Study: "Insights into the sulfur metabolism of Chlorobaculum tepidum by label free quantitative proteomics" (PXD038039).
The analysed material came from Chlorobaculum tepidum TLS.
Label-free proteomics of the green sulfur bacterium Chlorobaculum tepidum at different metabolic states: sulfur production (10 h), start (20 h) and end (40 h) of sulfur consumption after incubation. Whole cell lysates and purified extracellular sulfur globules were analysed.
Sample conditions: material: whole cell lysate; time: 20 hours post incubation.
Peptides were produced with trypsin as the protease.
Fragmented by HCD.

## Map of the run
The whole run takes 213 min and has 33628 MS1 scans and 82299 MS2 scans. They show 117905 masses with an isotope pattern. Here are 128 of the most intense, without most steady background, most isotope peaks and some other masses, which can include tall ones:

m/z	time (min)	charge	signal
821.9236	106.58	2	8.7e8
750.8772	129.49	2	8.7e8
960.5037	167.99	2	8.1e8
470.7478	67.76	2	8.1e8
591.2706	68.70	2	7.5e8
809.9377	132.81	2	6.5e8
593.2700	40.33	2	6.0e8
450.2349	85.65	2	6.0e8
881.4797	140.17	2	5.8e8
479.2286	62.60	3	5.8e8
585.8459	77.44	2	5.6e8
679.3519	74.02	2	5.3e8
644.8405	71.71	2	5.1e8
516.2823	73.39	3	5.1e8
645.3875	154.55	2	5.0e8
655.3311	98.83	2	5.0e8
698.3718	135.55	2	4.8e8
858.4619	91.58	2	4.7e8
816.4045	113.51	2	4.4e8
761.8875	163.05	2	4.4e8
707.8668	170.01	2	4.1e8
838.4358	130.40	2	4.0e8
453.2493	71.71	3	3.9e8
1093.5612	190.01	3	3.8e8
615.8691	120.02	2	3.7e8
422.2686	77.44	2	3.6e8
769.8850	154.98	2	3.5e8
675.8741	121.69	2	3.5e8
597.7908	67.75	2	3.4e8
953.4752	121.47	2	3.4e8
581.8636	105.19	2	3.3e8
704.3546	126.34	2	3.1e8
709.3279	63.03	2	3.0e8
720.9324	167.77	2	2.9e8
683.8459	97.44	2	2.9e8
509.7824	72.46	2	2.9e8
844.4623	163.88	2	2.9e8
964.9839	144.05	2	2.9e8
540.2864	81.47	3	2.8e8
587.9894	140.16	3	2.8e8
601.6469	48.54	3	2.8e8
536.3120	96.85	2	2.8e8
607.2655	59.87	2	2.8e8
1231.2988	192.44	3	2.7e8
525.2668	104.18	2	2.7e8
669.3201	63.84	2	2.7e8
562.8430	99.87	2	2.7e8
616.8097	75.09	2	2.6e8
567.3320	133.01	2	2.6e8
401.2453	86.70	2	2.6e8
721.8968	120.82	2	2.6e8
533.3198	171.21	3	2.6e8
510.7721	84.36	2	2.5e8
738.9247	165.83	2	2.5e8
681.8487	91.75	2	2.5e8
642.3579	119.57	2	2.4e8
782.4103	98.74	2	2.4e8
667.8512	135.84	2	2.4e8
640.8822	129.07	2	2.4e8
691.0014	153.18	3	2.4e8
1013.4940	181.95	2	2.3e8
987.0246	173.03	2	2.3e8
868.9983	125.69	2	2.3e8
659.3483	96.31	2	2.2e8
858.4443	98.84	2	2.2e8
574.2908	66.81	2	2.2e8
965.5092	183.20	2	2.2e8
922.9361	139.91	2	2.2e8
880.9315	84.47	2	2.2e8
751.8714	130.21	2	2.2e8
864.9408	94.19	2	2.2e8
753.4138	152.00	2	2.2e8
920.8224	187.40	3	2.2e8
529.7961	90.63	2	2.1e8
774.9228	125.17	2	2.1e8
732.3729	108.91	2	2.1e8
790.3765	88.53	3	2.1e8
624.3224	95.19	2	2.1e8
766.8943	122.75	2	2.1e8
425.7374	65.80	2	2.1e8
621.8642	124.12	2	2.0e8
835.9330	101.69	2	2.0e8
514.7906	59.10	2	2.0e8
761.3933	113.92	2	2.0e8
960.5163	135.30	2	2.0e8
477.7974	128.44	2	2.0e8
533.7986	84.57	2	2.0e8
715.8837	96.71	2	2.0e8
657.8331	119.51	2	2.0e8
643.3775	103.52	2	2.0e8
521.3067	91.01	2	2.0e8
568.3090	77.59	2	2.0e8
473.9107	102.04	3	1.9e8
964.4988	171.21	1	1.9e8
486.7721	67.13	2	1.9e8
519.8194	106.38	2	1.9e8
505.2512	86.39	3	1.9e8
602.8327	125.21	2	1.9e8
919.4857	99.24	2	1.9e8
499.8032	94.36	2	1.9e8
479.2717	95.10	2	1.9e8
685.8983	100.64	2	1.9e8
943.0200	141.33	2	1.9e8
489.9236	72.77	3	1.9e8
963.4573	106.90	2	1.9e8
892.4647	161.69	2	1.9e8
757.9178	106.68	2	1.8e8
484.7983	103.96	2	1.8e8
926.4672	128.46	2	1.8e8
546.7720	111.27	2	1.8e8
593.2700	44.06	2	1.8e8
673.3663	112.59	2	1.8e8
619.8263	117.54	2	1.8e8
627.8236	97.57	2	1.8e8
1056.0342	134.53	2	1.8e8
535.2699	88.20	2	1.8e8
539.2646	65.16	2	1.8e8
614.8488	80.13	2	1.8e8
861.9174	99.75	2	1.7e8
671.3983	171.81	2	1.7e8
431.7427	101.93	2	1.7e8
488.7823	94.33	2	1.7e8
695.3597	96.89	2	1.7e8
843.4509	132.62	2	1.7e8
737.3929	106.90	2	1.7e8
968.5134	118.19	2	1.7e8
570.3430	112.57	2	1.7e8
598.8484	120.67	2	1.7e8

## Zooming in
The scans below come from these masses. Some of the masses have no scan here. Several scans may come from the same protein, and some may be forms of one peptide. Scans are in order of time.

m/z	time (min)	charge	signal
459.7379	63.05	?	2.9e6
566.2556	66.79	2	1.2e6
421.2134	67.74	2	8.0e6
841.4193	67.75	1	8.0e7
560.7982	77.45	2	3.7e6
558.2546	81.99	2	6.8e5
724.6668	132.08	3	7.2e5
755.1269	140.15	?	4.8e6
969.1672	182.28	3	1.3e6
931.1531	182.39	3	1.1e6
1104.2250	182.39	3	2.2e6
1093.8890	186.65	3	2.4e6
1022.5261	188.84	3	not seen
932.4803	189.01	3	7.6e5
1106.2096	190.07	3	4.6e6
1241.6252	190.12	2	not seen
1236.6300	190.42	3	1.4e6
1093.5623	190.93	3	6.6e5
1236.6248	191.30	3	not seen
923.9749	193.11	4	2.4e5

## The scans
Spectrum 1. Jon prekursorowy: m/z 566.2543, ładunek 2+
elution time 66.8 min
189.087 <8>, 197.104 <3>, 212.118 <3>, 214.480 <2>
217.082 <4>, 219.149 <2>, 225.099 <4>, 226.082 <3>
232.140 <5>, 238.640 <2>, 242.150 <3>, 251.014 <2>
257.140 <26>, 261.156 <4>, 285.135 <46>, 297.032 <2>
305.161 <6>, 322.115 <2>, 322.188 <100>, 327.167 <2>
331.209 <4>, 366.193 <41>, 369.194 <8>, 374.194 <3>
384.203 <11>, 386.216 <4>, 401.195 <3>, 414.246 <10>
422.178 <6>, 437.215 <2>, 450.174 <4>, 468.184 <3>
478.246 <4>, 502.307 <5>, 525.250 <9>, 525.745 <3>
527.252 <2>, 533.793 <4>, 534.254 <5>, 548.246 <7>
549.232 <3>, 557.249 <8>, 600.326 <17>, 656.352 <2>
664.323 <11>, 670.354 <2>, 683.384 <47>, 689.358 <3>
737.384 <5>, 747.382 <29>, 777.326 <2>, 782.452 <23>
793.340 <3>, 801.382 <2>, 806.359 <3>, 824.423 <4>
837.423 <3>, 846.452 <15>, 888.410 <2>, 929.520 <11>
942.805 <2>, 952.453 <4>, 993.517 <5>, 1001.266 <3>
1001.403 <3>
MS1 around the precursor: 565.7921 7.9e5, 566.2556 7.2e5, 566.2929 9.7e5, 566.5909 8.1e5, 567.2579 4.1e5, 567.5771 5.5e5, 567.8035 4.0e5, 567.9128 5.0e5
Match: ENSHWM[Oxidation]VGR, probability 0.90
Peak assignments:
* 232.14 = y(2)
* 331.21 = y(3)
* 478.25 = y(4)
* 664.32 = y(5)
* 801.38 = y(6)
* 401.20 = y(6)²⁺
* 888.41 = y(7)
* 468.18 = b(4)
* 414.25 = y(4)-CH4SO
* 600.33 = y(5)-CH4SO
* 737.38 = y(6)-CH4SO
* 369.19 = y(6)-CH4SO²⁺
* 226.08 = b(2)-H2O
* 450.17 = b(4)-H2O
* 534.25 = parent-CH4SO²⁺
* 557.25 = parent-H2O²⁺

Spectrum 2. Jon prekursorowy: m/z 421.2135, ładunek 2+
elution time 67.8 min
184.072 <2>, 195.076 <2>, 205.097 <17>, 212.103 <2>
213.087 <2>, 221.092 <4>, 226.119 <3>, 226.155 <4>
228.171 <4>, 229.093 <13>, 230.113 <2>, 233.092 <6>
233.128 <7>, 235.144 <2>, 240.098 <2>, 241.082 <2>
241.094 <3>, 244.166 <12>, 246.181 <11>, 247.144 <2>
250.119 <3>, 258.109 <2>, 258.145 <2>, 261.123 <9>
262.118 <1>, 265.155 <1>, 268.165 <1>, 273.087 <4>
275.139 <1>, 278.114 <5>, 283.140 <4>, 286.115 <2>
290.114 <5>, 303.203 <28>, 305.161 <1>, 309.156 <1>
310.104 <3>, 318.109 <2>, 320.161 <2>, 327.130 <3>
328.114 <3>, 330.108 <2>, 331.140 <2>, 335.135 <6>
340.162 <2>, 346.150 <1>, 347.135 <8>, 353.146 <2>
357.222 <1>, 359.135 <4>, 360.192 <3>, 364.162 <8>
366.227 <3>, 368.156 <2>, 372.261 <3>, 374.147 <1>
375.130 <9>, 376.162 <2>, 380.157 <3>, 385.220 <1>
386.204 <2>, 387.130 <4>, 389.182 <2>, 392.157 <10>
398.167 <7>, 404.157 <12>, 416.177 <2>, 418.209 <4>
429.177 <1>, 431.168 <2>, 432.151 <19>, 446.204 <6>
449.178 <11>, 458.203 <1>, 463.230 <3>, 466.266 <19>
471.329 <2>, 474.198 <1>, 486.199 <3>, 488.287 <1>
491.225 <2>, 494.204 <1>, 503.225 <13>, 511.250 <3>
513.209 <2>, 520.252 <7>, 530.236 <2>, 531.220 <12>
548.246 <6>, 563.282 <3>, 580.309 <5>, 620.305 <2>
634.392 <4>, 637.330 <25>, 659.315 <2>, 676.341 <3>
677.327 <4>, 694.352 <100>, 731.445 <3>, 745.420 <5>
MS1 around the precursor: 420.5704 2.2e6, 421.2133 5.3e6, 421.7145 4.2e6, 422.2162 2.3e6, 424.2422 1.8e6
Match: FGGNYGVK, probability 0.99
Peak assignments:
* 246.18 = y(2)
* 303.20 = y(3)
* 466.27 = y(4)
* 580.31 = y(5)
* 637.33 = y(6)
* 694.35 = y(7)
* 205.10 = b(2)
* 262.12 = b(3)
* 376.16 = b(4)
* 228.17 = y(2)-H2O
* 563.28 = y(5)-NH3
* 620.31 = y(6)-NH3
* 677.33 = y(7)-NH3
* 359.14 = b(4)-NH3
* 229.09 = internal-GGN
* 320.16 = internal-YGV
* 335.14 = internal-GNY
* 392.16 = internal-GGNY

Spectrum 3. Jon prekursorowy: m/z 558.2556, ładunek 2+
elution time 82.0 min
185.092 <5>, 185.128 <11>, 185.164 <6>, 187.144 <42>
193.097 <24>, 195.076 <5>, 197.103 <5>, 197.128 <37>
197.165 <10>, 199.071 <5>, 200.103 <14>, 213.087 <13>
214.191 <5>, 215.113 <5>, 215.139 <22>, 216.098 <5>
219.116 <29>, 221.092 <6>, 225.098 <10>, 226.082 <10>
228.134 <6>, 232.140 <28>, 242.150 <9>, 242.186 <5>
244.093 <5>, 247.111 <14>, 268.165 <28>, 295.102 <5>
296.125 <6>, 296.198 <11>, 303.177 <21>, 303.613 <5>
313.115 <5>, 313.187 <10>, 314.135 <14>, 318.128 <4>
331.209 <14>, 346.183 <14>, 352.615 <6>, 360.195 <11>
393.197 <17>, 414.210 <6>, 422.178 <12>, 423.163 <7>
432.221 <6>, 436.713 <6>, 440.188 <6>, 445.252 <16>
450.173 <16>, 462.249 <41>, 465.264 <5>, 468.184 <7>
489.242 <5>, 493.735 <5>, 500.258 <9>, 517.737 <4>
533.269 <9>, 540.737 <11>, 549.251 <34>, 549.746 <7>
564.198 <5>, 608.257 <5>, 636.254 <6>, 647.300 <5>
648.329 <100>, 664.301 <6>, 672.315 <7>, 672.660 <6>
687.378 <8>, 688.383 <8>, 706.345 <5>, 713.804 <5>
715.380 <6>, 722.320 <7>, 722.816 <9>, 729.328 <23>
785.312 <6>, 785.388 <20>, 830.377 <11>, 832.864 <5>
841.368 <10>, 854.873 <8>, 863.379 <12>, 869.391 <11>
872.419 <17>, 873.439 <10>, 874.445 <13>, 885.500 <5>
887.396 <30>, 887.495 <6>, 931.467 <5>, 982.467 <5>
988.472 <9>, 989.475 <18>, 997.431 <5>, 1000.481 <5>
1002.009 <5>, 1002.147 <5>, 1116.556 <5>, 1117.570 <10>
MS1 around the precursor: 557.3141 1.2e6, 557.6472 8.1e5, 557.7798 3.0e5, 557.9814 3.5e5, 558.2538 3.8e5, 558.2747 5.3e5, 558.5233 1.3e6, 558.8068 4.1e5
Compared with scan 1, this peptide measures about 16.00 Da lighter. Shared peaks include that scan's b(4), y(2) and y(3). Shifted by that mass, divided by the ion's charge: that scan's y(4) to 462.25, y(5) to 648.33, y(6) to 785.39, y(6)²⁺ to 393.20, y(7) to 872.42.
Match: ENSHWMVGR, probability 0.99
Peak assignments:
* 232.14 = y(2)
* 331.21 = y(3)
* 462.25 = y(4)
* 648.33 = y(5)
* 785.39 = y(6)
* 393.20 = y(6)²⁺
* 872.42 = y(7)
* 436.71 = y(7)²⁺
* 493.74 = y(8)²⁺
* 244.09 = b(2)
* 468.18 = b(4)
* 215.11 = y(2)-NH3
* 226.08 = b(2)-H2O
* 313.12 = b(3)-H2O
* 450.17 = b(4)-H2O
* 636.25 = b(5)-H2O
* 216.10 = a(2)
* 440.19 = a(4)
* 549.25 = parent-H2O²⁺
* 549.75 = parent-NH3²⁺

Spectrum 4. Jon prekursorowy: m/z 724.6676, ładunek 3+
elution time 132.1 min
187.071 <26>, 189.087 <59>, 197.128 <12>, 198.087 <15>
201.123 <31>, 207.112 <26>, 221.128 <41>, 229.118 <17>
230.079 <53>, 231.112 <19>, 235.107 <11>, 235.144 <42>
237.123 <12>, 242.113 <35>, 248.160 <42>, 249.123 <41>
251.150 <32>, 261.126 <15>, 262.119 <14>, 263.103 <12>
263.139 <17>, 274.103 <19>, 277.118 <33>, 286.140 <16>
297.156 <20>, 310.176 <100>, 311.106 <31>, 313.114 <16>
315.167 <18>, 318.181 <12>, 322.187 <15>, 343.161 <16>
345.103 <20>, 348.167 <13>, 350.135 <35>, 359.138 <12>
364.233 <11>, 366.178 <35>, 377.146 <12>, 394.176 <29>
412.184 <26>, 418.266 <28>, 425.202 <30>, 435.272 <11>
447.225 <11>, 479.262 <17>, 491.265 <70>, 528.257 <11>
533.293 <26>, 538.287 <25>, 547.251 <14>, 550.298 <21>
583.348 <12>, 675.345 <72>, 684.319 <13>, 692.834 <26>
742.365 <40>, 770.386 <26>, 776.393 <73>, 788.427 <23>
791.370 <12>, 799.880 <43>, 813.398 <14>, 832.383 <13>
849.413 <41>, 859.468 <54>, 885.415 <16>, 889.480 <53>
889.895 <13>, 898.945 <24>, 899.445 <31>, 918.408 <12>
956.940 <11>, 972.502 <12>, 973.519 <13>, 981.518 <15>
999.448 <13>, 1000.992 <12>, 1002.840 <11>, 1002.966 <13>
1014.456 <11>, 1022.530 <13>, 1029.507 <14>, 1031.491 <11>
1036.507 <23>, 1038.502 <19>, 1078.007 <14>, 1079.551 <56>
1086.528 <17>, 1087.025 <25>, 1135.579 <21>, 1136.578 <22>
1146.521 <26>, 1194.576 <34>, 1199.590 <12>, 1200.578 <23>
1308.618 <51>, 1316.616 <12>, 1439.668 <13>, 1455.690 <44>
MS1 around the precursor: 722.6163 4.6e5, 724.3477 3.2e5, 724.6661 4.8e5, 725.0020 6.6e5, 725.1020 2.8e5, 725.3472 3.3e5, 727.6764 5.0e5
Match: TSADGDGLFNDGYALHLDYK, probability 0.99
Peak assignments:
* 310.18 = y(2)
* 425.20 = y(3)
* 538.29 = y(4)
* 675.35 = y(5)
* 788.43 = y(6)
* 859.47 = y(7)
* 1022.53 = y(8)
* 1079.55 = y(9)
* 1194.58 = y(10)
* 1308.62 = y(11)
* 1455.69 = y(12)
* 813.40 = y(14)²⁺
* 956.94 = y(17)²⁺
* 189.09 = b(2)
* 242.11 = b(3)-H2O
* 274.10 = internal-SAD
* 286.14 = internal-DGL
* 318.18 = internal-GLF
* 322.19 = internal-ALH
* 343.16 = internal-GDGL
* 345.10 = internal-DGDG
* 364.23 = internal-LHL
* 366.18 = internal-HLD
* 377.15 = internal-FND
* 435.27 = internal-ALHL
* 479.26 = internal-LHLD

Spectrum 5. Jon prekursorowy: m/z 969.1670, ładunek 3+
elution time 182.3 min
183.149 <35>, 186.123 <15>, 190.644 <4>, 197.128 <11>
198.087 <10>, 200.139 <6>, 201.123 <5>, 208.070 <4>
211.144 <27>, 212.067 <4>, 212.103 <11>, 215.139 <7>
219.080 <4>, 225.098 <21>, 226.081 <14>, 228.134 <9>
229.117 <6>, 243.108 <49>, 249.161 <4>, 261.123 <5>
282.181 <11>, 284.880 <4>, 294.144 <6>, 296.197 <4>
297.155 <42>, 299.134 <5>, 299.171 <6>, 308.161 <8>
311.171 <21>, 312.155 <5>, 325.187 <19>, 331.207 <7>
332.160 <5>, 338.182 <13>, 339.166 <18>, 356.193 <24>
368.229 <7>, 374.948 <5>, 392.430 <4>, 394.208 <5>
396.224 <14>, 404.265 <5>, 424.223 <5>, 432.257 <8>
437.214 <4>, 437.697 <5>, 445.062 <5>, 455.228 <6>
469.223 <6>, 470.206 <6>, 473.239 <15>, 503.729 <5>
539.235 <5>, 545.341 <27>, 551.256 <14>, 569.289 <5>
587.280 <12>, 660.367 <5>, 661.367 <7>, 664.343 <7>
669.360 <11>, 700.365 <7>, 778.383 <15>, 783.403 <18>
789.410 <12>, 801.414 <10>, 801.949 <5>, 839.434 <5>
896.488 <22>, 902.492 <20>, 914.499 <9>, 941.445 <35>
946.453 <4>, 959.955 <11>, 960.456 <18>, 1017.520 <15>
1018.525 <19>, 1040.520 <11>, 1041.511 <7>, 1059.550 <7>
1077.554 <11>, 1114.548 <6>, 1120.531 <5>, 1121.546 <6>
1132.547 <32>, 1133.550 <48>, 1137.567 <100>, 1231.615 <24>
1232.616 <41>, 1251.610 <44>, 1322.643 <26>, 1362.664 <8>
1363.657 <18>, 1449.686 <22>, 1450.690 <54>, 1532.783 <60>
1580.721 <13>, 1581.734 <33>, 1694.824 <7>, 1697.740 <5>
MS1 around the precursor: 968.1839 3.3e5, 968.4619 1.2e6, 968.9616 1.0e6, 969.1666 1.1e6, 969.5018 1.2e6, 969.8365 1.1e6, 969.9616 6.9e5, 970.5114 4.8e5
Match: NPIFDLTLYPAQPLANPVYNINFDR, probability 0.99
Peak assignments:
* 437.21 = y(3)
* 551.26 = y(4)
* 664.34 = y(5)
* 778.38 = y(6)
* 941.45 = y(7)
* 1040.52 = y(8)
* 1137.57 = y(9)
* 569.29 = y(9)²⁺
* 1251.61 = y(10)
* 1322.64 = y(11)
* 1532.78 = y(13)
* 212.10 = b(2)
* 325.19 = b(3)
* 587.28 = b(5)
* 700.37 = b(6)
* 801.41 = b(7)
* 914.50 = b(8)
* 1077.55 = b(9)
* 1120.53 = y(9)-NH3
* 308.16 = b(3)-NH3
* 455.23 = b(4)-NH3
* 783.40 = b(7)-H2O
* 896.49 = b(8)-H2O
* 1059.55 = b(9)-H2O
* 282.18 = internal-PLA
* 297.16 = internal-PAQ
* 299.17 = internal-LAN
* 311.17 = internal-NPV
* 332.16 = internal-YPA
* 394.21 = internal-PAQP
* 396.22 = internal-PLAN
* 473.24 = internal-PIFD

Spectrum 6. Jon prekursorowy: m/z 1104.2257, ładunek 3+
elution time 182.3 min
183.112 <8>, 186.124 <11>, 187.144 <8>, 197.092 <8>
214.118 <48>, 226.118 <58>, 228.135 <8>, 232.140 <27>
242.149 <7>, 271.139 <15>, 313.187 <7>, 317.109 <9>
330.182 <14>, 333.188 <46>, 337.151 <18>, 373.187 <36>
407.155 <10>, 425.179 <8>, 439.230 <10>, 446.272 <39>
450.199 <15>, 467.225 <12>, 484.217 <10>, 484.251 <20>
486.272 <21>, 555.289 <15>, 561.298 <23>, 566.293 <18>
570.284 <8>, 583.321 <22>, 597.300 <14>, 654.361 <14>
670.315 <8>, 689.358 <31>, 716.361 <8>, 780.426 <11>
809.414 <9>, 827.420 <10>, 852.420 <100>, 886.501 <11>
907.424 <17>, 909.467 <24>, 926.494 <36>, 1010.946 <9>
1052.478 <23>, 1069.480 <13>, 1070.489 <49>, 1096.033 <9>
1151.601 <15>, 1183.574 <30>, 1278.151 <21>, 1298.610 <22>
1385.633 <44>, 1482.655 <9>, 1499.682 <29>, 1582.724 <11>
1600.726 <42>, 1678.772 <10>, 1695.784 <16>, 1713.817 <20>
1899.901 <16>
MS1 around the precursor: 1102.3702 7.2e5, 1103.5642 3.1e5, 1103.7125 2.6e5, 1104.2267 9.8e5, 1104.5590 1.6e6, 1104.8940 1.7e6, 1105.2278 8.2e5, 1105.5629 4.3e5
Match: VNVGNVTLEPQFLSVLTNSDIW[Dioxidation]YQDITGR, probability 0.90
Peak assignments:
* 232.14 = y(2)
* 333.19 = y(3)
* 446.27 = y(4)
* 561.30 = y(5)
* 689.36 = y(6)
* 852.42 = y(7)
* 1070.49 = y(8)
* 1183.57 = y(9)
* 1298.61 = y(10)
* 1385.63 = y(11)
* 1499.68 = y(12)
* 1600.73 = y(13)
* 1713.82 = y(14)
* 1899.90 = y(16)
* 214.12 = b(2)
* 313.19 = b(3)
* 484.25 = b(5)
* 583.32 = b(6)
* 926.49 = b(9)
* 1151.60 = b(11)
* 1052.48 = y(8)-H2O
* 1482.66 = y(12)-NH3
* 1582.72 = y(13)-H2O
* 1695.78 = y(14)-H2O
* 197.09 = b(2)-NH3
* 467.23 = b(5)-NH3
* 566.29 = b(6)-NH3
* 780.43 = b(8)-NH3
* 909.47 = b(9)-NH3
* 186.12 = a(2)
* 226.12 = internal-PQ
* 271.14 = internal-NVG
* 317.11 = internal-NSD
* 373.19 = internal-PQF
* 407.16 = internal-YQD
* 486.27 = internal-PQFL

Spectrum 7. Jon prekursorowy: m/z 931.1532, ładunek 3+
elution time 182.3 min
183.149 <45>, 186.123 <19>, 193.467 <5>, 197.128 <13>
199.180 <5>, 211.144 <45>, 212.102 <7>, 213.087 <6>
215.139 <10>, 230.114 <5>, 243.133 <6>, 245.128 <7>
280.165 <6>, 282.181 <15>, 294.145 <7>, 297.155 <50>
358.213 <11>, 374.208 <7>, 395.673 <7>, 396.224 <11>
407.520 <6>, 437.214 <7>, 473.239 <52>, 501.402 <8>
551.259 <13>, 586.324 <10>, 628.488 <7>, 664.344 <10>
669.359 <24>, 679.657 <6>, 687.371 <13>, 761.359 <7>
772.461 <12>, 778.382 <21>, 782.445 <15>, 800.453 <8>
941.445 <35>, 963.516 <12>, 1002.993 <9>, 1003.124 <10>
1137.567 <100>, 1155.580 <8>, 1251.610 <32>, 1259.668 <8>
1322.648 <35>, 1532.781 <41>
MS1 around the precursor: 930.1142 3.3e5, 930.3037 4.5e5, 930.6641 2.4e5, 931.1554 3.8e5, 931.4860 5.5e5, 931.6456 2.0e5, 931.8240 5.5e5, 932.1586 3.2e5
Relative to scan 5, this peptide measures about 114.04 Da lighter. Shared peaks include scan 5's y(4), y(5), y(6), y(7), y(9), y(10), y(11) and y(13). Shifted by that mass: that scan's b(3) to 211.14 (b(2) here), b(5) to 473.24 (b(4) here), b(6) to 586.32 (b(5) here), b(7) to 687.37 (b(6) here), b(8) to 800.45 (b(7) here).
Match: PIFDLTLYPAQPLANPVYNINFDR, probability 0.99
Peak assignments:
* 437.21 = y(3)
* 551.26 = y(4)
* 664.34 = y(5)
* 778.38 = y(6)
* 941.45 = y(7)
* 1137.57 = y(9)
* 1251.61 = y(10)
* 1322.65 = y(11)
* 1532.78 = y(13)
* 211.14 = b(2)
* 358.21 = b(3)
* 473.24 = b(4)
* 586.32 = b(5)
* 687.37 = b(6)
* 800.45 = b(7)
* 963.52 = b(8)
* 1259.67 = b(11)
* 761.36 = y(6)-NH3
* 669.36 = b(6)-H2O
* 782.45 = b(7)-H2O
* 183.15 = a(2)
* 772.46 = a(7)
* 197.13 = internal-PV
* 212.10 = internal-NP
* 215.14 = internal-LT
* 282.18 = internal-PLA
* 297.16 = internal-PAQ
* 374.21 = internal-LYP
* 396.22 = internal-PLAN

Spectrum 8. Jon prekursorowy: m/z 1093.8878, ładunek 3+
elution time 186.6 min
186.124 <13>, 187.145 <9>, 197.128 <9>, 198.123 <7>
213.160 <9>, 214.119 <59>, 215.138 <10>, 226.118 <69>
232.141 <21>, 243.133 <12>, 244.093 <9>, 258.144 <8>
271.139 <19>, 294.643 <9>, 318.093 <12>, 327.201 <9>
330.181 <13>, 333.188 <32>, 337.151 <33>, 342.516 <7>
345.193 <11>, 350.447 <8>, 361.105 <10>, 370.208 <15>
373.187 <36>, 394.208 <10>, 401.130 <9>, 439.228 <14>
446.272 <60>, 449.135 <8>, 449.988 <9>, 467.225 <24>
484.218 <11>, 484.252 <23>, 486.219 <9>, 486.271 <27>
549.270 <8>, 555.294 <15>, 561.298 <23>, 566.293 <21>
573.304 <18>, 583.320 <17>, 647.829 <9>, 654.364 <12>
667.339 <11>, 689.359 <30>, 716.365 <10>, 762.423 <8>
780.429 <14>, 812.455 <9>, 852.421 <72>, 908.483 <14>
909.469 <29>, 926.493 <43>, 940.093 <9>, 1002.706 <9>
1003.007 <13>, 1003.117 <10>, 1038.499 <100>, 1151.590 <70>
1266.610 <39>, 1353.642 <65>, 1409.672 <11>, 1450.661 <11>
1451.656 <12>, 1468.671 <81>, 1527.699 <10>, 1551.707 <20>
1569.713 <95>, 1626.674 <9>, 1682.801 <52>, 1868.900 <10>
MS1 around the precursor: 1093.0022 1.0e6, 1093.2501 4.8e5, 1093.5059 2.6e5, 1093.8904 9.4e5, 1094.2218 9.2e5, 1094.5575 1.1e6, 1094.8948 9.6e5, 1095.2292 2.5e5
Against scan 6, this peptide measures about 31.01 Da lighter. Shared peaks include that scan's b(6), b(9), y(2), y(3), y(4), y(5), y(6) and y(7). Moved by the same mass: that scan's y(12) to 1468.67, y(13) to 1569.71, y(14) to 1682.80, y(16) to 1868.90.
Match: VNVGNVTLEPQFLSVLTN[Deamidated]SDIWYQDITGR, probability 0.98
Peak assignments:
* 232.14 = y(2)
* 333.19 = y(3)
* 446.27 = y(4)
* 561.30 = y(5)
* 689.36 = y(6)
* 852.42 = y(7)
* 1038.50 = y(8)
* 1266.61 = y(10)
* 1353.64 = y(11)
* 1468.67 = y(12)
* 1569.71 = y(13)
* 1682.80 = y(14)
* 1868.90 = y(16)
* 214.12 = b(2)
* 370.21 = b(4)
* 484.25 = b(5)
* 583.32 = b(6)
* 926.49 = b(9)
* 1450.66 = y(12)-H2O
* 1551.71 = y(13)-H2O
* 467.23 = b(5)-NH3
* 566.29 = b(6)-NH3
* 667.34 = b(7)-NH3
* 780.43 = b(8)-NH3
* 908.48 = b(9)-H2O
* 909.47 = b(9)-NH3
* 186.12 = a(2)
* 187.15 = internal-TL-CO
* 197.13 = internal-TL-H2O
* 198.12 = internal-PQ-CO
* 213.16 = internal-VL
* 215.14 = internal-TL
* 226.12 = internal-PQ
* 243.13 = internal-LE
* 244.09 = internal-QD
* 271.14 = internal-NVG
* 318.09 = internal-N[Deamidated]SD
* 373.19 = internal-PQF
* 486.27 = internal-PQFL
* 573.30 = internal-PQFLS
* 1451.66 = y(12)-H2O isotope

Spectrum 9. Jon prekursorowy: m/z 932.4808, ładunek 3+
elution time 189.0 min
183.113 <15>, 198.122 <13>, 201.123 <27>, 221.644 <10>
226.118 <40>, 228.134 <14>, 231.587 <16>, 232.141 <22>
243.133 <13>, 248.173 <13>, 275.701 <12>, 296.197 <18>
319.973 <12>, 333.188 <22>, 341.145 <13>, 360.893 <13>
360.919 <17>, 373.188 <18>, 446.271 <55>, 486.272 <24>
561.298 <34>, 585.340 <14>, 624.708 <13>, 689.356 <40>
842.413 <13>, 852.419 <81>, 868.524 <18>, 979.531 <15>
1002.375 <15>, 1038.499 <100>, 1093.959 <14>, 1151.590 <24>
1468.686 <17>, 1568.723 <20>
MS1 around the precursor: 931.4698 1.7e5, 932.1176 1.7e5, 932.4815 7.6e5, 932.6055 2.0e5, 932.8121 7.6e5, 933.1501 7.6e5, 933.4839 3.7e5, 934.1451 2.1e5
Against scan 8, the neutral mass is about 484.22 Da lighter. The peaks in common include that scan's y(2), y(3), y(4), y(5), y(6), y(7) and y(8).
Match: VTLEPQFLSVLTNSDIWYQDITGR, probability 0.90
Peak assignments:
* 232.14 = y(2)
* 333.19 = y(3)
* 446.27 = y(4)
* 561.30 = y(5)
* 689.36 = y(6)
* 852.42 = y(7)
* 1038.50 = y(8)
* 1151.59 = y(9)
* 1568.72 = y(13)
* 201.12 = b(2)
* 183.11 = b(2)-H2O
* 296.20 = b(3)-H2O
* 198.12 = internal-PQ-CO
* 226.12 = internal-PQ
* 243.13 = internal-LE
* 373.19 = internal-PQF
* 486.27 = internal-PQFL

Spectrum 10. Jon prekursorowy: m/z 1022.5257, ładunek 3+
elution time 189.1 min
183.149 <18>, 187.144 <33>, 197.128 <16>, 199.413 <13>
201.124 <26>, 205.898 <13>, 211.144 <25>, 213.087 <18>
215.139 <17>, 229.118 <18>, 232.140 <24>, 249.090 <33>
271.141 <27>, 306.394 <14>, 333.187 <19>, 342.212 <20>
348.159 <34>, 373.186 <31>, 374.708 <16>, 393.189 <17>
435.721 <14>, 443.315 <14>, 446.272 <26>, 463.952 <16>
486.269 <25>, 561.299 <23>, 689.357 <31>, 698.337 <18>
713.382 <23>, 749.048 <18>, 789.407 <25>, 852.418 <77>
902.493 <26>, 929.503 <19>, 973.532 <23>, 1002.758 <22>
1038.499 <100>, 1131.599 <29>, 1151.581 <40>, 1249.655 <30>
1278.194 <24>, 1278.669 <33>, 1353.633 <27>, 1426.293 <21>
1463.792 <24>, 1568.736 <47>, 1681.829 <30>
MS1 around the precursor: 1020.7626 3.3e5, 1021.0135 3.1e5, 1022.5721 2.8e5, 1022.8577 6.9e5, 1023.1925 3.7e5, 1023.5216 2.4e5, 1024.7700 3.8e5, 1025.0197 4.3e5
Against scan 9, the neutral mass is about 270.13 Da heavier. The peaks in common include that scan's y(3), y(4), y(5), y(6), y(7), y(8), y(9) and y(13).
Match: VGNVTLEPQFLSVLTNSDIWYQDITGR, probability 0.99
Peak assignments:
* 232.14 = y(2)
* 333.19 = y(3)
* 446.27 = y(4)
* 561.30 = y(5)
* 689.36 = y(6)
* 852.42 = y(7)
* 1038.50 = y(8)
* 1151.58 = y(9)
* 1353.63 = y(11)
* 1568.74 = y(13)
* 1681.83 = y(14)
* 271.14 = b(3)
* 713.38 = b(7)
* 373.19 = internal-PQF
* 486.27 = internal-PQFL

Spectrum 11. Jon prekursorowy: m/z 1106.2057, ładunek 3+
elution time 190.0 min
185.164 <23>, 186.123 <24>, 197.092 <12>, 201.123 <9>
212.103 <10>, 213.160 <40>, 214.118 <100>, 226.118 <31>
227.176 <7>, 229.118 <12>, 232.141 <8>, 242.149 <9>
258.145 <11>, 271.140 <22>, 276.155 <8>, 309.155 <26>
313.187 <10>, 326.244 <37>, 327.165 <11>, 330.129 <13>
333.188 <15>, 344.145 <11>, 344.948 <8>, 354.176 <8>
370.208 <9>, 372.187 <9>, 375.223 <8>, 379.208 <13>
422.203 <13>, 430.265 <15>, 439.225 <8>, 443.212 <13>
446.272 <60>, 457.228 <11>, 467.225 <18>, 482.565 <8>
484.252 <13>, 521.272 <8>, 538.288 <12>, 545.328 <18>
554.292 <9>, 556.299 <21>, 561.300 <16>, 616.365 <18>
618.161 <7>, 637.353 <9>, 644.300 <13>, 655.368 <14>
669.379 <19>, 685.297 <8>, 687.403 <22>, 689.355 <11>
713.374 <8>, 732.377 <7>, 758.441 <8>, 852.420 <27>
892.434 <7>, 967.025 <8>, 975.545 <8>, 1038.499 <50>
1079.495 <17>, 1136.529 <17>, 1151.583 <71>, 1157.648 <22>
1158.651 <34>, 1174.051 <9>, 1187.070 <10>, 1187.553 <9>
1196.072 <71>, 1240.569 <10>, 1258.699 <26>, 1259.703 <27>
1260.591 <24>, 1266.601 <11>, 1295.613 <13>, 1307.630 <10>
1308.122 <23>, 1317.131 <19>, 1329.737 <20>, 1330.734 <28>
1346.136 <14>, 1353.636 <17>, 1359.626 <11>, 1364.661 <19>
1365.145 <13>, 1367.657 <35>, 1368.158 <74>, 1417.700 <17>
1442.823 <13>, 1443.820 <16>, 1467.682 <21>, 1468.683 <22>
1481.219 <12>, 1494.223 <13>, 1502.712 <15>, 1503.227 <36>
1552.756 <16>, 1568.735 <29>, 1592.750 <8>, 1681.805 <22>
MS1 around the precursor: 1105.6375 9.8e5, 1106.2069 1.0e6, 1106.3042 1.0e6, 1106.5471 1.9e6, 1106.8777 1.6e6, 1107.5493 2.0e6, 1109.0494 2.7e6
Against scan 6, the neutral mass is about 5.94 Da heavier. Recurring here: scan 6's b(3), b(5), y(2), y(3), y(4), y(5), y(6) and y(7).
Match: VNVGNVTLEPQFLSVLTNSDIWYQDITGR with a calcium ion in place of two protons (+37.947 Da) (unlocalised), probability 0.90
Peak assignments:
* 232.14 = y(2)
* 333.19 = y(3)
* 446.27 = y(4)
* 561.30 = y(5)
* 689.36 = y(6)
* 852.42 = y(7)
* 1038.50 = y(8)
* 1151.58 = y(9)
* 1266.60 = y(10)
* 1353.64 = y(11)
* 1467.68 = y(12)
* 1568.74 = y(13)
* 1681.81 = y(14)
* 1260.59 = y(21)²⁺
* 1317.13 = y(22)²⁺
* 1367.66 = y(23)²⁺
* 1502.71 = y(26)²⁺
* 214.12 = b(2)
* 313.19 = b(3)
* 370.21 = b(4)
* 484.25 = b(5)
* 1308.12 = y(22)-H2O²⁺
* 1494.22 = y(26)-NH3²⁺
* 197.09 = b(2)-NH3
* 467.23 = b(5)-NH3
* 186.12 = a(2)
* 271.14 = internal-NVG
* 372.19 = internal-GNVT
* 1368.16 = y(23)²⁺ isotope
* 1468.68 = y(12) isotope
* 1503.23 = y(26)²⁺ isotope

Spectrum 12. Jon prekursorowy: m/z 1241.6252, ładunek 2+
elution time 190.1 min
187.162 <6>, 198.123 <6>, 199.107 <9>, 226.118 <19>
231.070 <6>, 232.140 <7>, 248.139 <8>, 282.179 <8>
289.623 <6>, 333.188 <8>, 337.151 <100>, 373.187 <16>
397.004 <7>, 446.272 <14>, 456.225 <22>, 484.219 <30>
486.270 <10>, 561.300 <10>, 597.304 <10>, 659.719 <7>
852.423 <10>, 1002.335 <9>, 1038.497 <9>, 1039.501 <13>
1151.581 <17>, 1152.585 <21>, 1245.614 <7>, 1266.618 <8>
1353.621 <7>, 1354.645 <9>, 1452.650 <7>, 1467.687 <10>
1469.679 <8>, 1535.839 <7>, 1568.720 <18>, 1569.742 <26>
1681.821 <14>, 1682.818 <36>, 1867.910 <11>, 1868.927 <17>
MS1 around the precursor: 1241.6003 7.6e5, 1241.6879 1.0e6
Compared with scan 9, this peptide measures about 313.18 Da lighter. The peaks in common include scan 9's y(2), y(3), y(4), y(5), y(7), y(8), y(9) and y(13).
Match: EPQFLSVLTNSDIWYQDITGR, probability 0.90
Peak assignments:
* 232.14 = y(2)
* 333.19 = y(3)
* 446.27 = y(4)
* 561.30 = y(5)
* 852.42 = y(7)
* 1038.50 = y(8)
* 1151.58 = y(9)
* 1266.62 = y(10)
* 1467.69 = y(12)
* 1568.72 = y(13)
* 1681.82 = y(14)
* 1867.91 = y(16)
* 337.15 = b(3)-H2O
* 484.22 = b(4)-H2O
* 597.30 = b(5)-H2O
* 199.11 = a(2)
* 198.12 = internal-PQ-CO
* 226.12 = internal-PQ
* 373.19 = internal-PQF
* 486.27 = internal-PQFL
* 1152.59 = y(9) isotope
* 1868.93 = y(16) isotope

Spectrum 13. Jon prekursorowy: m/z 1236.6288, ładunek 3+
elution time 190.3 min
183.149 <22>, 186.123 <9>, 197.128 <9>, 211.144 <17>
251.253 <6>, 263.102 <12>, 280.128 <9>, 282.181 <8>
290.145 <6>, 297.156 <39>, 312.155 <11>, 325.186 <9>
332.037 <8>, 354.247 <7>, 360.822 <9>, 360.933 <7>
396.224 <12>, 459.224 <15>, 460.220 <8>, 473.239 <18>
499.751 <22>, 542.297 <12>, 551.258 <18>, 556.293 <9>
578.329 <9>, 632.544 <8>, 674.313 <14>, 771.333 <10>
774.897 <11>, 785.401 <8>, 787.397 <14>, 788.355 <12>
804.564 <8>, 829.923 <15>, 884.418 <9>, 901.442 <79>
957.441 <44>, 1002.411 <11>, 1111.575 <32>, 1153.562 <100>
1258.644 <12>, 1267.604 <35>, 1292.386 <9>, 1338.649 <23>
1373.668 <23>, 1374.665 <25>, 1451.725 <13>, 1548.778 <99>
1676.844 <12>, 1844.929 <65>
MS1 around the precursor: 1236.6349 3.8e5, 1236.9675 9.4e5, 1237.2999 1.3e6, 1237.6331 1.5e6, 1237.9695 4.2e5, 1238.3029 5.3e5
Match: no confident match

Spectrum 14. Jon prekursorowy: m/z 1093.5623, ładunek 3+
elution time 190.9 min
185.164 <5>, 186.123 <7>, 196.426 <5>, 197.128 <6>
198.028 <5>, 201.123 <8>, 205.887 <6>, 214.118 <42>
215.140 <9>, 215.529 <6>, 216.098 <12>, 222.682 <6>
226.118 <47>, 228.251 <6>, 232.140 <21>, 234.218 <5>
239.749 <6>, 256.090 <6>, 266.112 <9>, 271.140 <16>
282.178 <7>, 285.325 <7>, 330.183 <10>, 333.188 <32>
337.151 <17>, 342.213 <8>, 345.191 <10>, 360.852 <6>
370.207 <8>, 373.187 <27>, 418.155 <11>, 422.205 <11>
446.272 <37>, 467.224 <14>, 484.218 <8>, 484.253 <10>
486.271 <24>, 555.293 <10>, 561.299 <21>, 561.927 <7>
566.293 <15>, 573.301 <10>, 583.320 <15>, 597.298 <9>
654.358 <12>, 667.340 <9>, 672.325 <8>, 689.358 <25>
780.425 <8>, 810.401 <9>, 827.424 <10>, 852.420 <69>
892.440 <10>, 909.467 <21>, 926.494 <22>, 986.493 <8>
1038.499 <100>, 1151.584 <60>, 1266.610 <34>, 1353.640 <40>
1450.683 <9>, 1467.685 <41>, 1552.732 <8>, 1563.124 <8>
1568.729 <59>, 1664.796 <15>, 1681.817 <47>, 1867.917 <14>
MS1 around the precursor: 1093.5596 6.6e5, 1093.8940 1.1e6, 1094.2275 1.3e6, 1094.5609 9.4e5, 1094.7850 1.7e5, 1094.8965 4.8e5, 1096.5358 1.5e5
Against scan 8, the neutral mass is about 0.98 Da lighter. Shared peaks include scan 8's y(3), y(4), y(5), y(6), y(7), y(8), y(10) and y(11). Shifted by that mass: that scan's y(12) to 1467.69, y(13) to 1568.73, y(14) to 1681.82, y(16) to 1867.92.
Match: VNVGNVTLEPQFLSVLTNSDIWYQDITGR, probability 0.98
Peak assignments:
* 232.14 = y(2)
* 333.19 = y(3)
* 446.27 = y(4)
* 561.30 = y(5)
* 689.36 = y(6)
* 852.42 = y(7)
* 1038.50 = y(8)
* 1266.61 = y(10)
* 1353.64 = y(11)
* 1467.69 = y(12)
* 1568.73 = y(13)
* 1681.82 = y(14)
* 1867.92 = y(16)
* 214.12 = b(2)
* 370.21 = b(4)
* 484.25 = b(5)
* 583.32 = b(6)
* 926.49 = b(9)
* 672.33 = y(6)-NH3
* 1664.80 = y(14)-NH3
* 467.22 = b(5)-NH3
* 566.29 = b(6)-NH3
* 667.34 = b(7)-NH3
* 780.43 = b(8)-NH3
* 909.47 = b(9)-NH3
* 186.12 = a(2)
* 342.21 = a(4)
* 197.13 = internal-TL-H2O
* 201.12 = internal-VT
* 215.14 = internal-TL
* 216.10 = internal-TN
* 226.12 = internal-PQ
* 271.14 = internal-NVG
* 373.19 = internal-PQF
* 418.16 = internal-TNSD
* 486.27 = internal-PQFL
* 573.30 = internal-PQFLS

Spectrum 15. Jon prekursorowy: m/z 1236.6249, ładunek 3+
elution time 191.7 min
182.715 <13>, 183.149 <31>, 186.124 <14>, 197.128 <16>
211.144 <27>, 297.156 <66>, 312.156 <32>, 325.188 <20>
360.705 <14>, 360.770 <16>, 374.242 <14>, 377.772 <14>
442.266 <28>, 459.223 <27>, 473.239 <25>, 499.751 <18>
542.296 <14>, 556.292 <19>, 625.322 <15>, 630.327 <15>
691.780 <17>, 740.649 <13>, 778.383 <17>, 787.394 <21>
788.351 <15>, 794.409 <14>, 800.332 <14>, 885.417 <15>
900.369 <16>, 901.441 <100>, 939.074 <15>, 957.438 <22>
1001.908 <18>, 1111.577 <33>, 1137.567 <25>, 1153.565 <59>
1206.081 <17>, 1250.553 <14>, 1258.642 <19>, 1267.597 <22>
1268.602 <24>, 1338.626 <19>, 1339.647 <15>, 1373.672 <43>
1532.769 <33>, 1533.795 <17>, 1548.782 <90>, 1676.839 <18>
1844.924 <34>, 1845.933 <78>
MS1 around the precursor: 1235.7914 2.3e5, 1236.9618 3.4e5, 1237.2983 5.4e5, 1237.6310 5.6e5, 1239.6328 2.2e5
Match: none found

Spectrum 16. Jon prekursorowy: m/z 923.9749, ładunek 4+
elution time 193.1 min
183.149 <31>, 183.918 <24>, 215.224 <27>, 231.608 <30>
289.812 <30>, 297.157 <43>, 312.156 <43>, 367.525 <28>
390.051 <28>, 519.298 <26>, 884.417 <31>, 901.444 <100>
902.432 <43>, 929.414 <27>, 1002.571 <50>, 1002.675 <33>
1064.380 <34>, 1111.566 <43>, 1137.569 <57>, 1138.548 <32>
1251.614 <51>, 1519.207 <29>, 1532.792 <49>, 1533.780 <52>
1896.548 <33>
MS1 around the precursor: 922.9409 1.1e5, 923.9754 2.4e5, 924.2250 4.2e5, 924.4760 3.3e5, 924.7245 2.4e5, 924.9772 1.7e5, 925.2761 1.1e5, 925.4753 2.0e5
Match: LPLNSFDNPIFDLTLYPAQPLANPVYNINFDR with an M+1 precursor, probability 0.55; anything else, probability 0.45
Peak assignments:
* 1137.57 = y(9)
* 1251.61 = y(10)
* 1532.79 = y(13)
* 901.44 = b(8)
* 1111.57 = b(10)
* 884.42 = b(8)-NH3
* 183.15 = a(2)
* 297.16 = internal-PAQ

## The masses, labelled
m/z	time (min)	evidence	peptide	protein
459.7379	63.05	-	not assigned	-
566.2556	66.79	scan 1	ENSHWM[Oxidation]VGR	Uncharacterized protein (Q8KBI3)
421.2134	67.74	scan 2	FGGNYGVK	Uncharacterized protein (Q8KBI3)
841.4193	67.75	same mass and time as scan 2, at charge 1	FGGNYGVK	Uncharacterized protein (Q8KBI3)
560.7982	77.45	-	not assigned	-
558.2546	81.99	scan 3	ENSHWMVGR	Uncharacterized protein (Q8KBI3)
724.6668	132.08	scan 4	TSADGDGLFNDGYALHLDYK	Uncharacterized protein (Q8KBI3)
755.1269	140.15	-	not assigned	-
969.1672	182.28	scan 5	NPIFDLTLYPAQPLANPVYNINFDR	Uncharacterized protein (Q8KBI3)
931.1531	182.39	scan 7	PIFDLTLYPAQPLANPVYNINFDR	Uncharacterized protein (Q8KBI3)
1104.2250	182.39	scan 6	VNVGNVTLEPQFLSVLTNSDIW[Dioxidation]YQDITGR	Uncharacterized protein (Q8KBI3)
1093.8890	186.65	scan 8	VNVGNVTLEPQFLSVLTN[Deamidated]SDIWYQDITGR	Uncharacterized protein (Q8KBI3)
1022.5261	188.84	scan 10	VGNVTLEPQFLSVLTNSDIWYQDITGR	Uncharacterized protein (Q8KBI3)
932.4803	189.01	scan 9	VTLEPQFLSVLTNSDIWYQDITGR	Uncharacterized protein (Q8KBI3)
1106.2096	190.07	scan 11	VNVGNVTLEPQFLSVLTNSDIWYQDITGR with a calcium ion in place of two protons (+37.947 Da) (unlocalised)	Uncharacterized protein (Q8KBI3)
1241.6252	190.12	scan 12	EPQFLSVLTNSDIWYQDITGR	Uncharacterized protein (Q8KBI3)
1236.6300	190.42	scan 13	not assigned	-
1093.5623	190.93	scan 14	VNVGNVTLEPQFLSVLTNSDIWYQDITGR	Uncharacterized protein (Q8KBI3)
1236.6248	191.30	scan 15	not assigned	-
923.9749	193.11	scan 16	LPLNSFDNPIFDLTLYPAQPLANPVYNINFDR with an M+1 precursor (uncertain)	Uncharacterized protein (Q8KBI3), if the peptide is right

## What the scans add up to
- Scans 1, 2, 3, 4, 5, 6, 7, 8, 9, 10, 11, 12 and 14: 9 peptides of Uncharacterized protein (CT1804, Q8KBI3). These scans cover residues 130-138, 146-170, 172-179 and 200-248 of its 386 residues. Scan 16 may belong here too.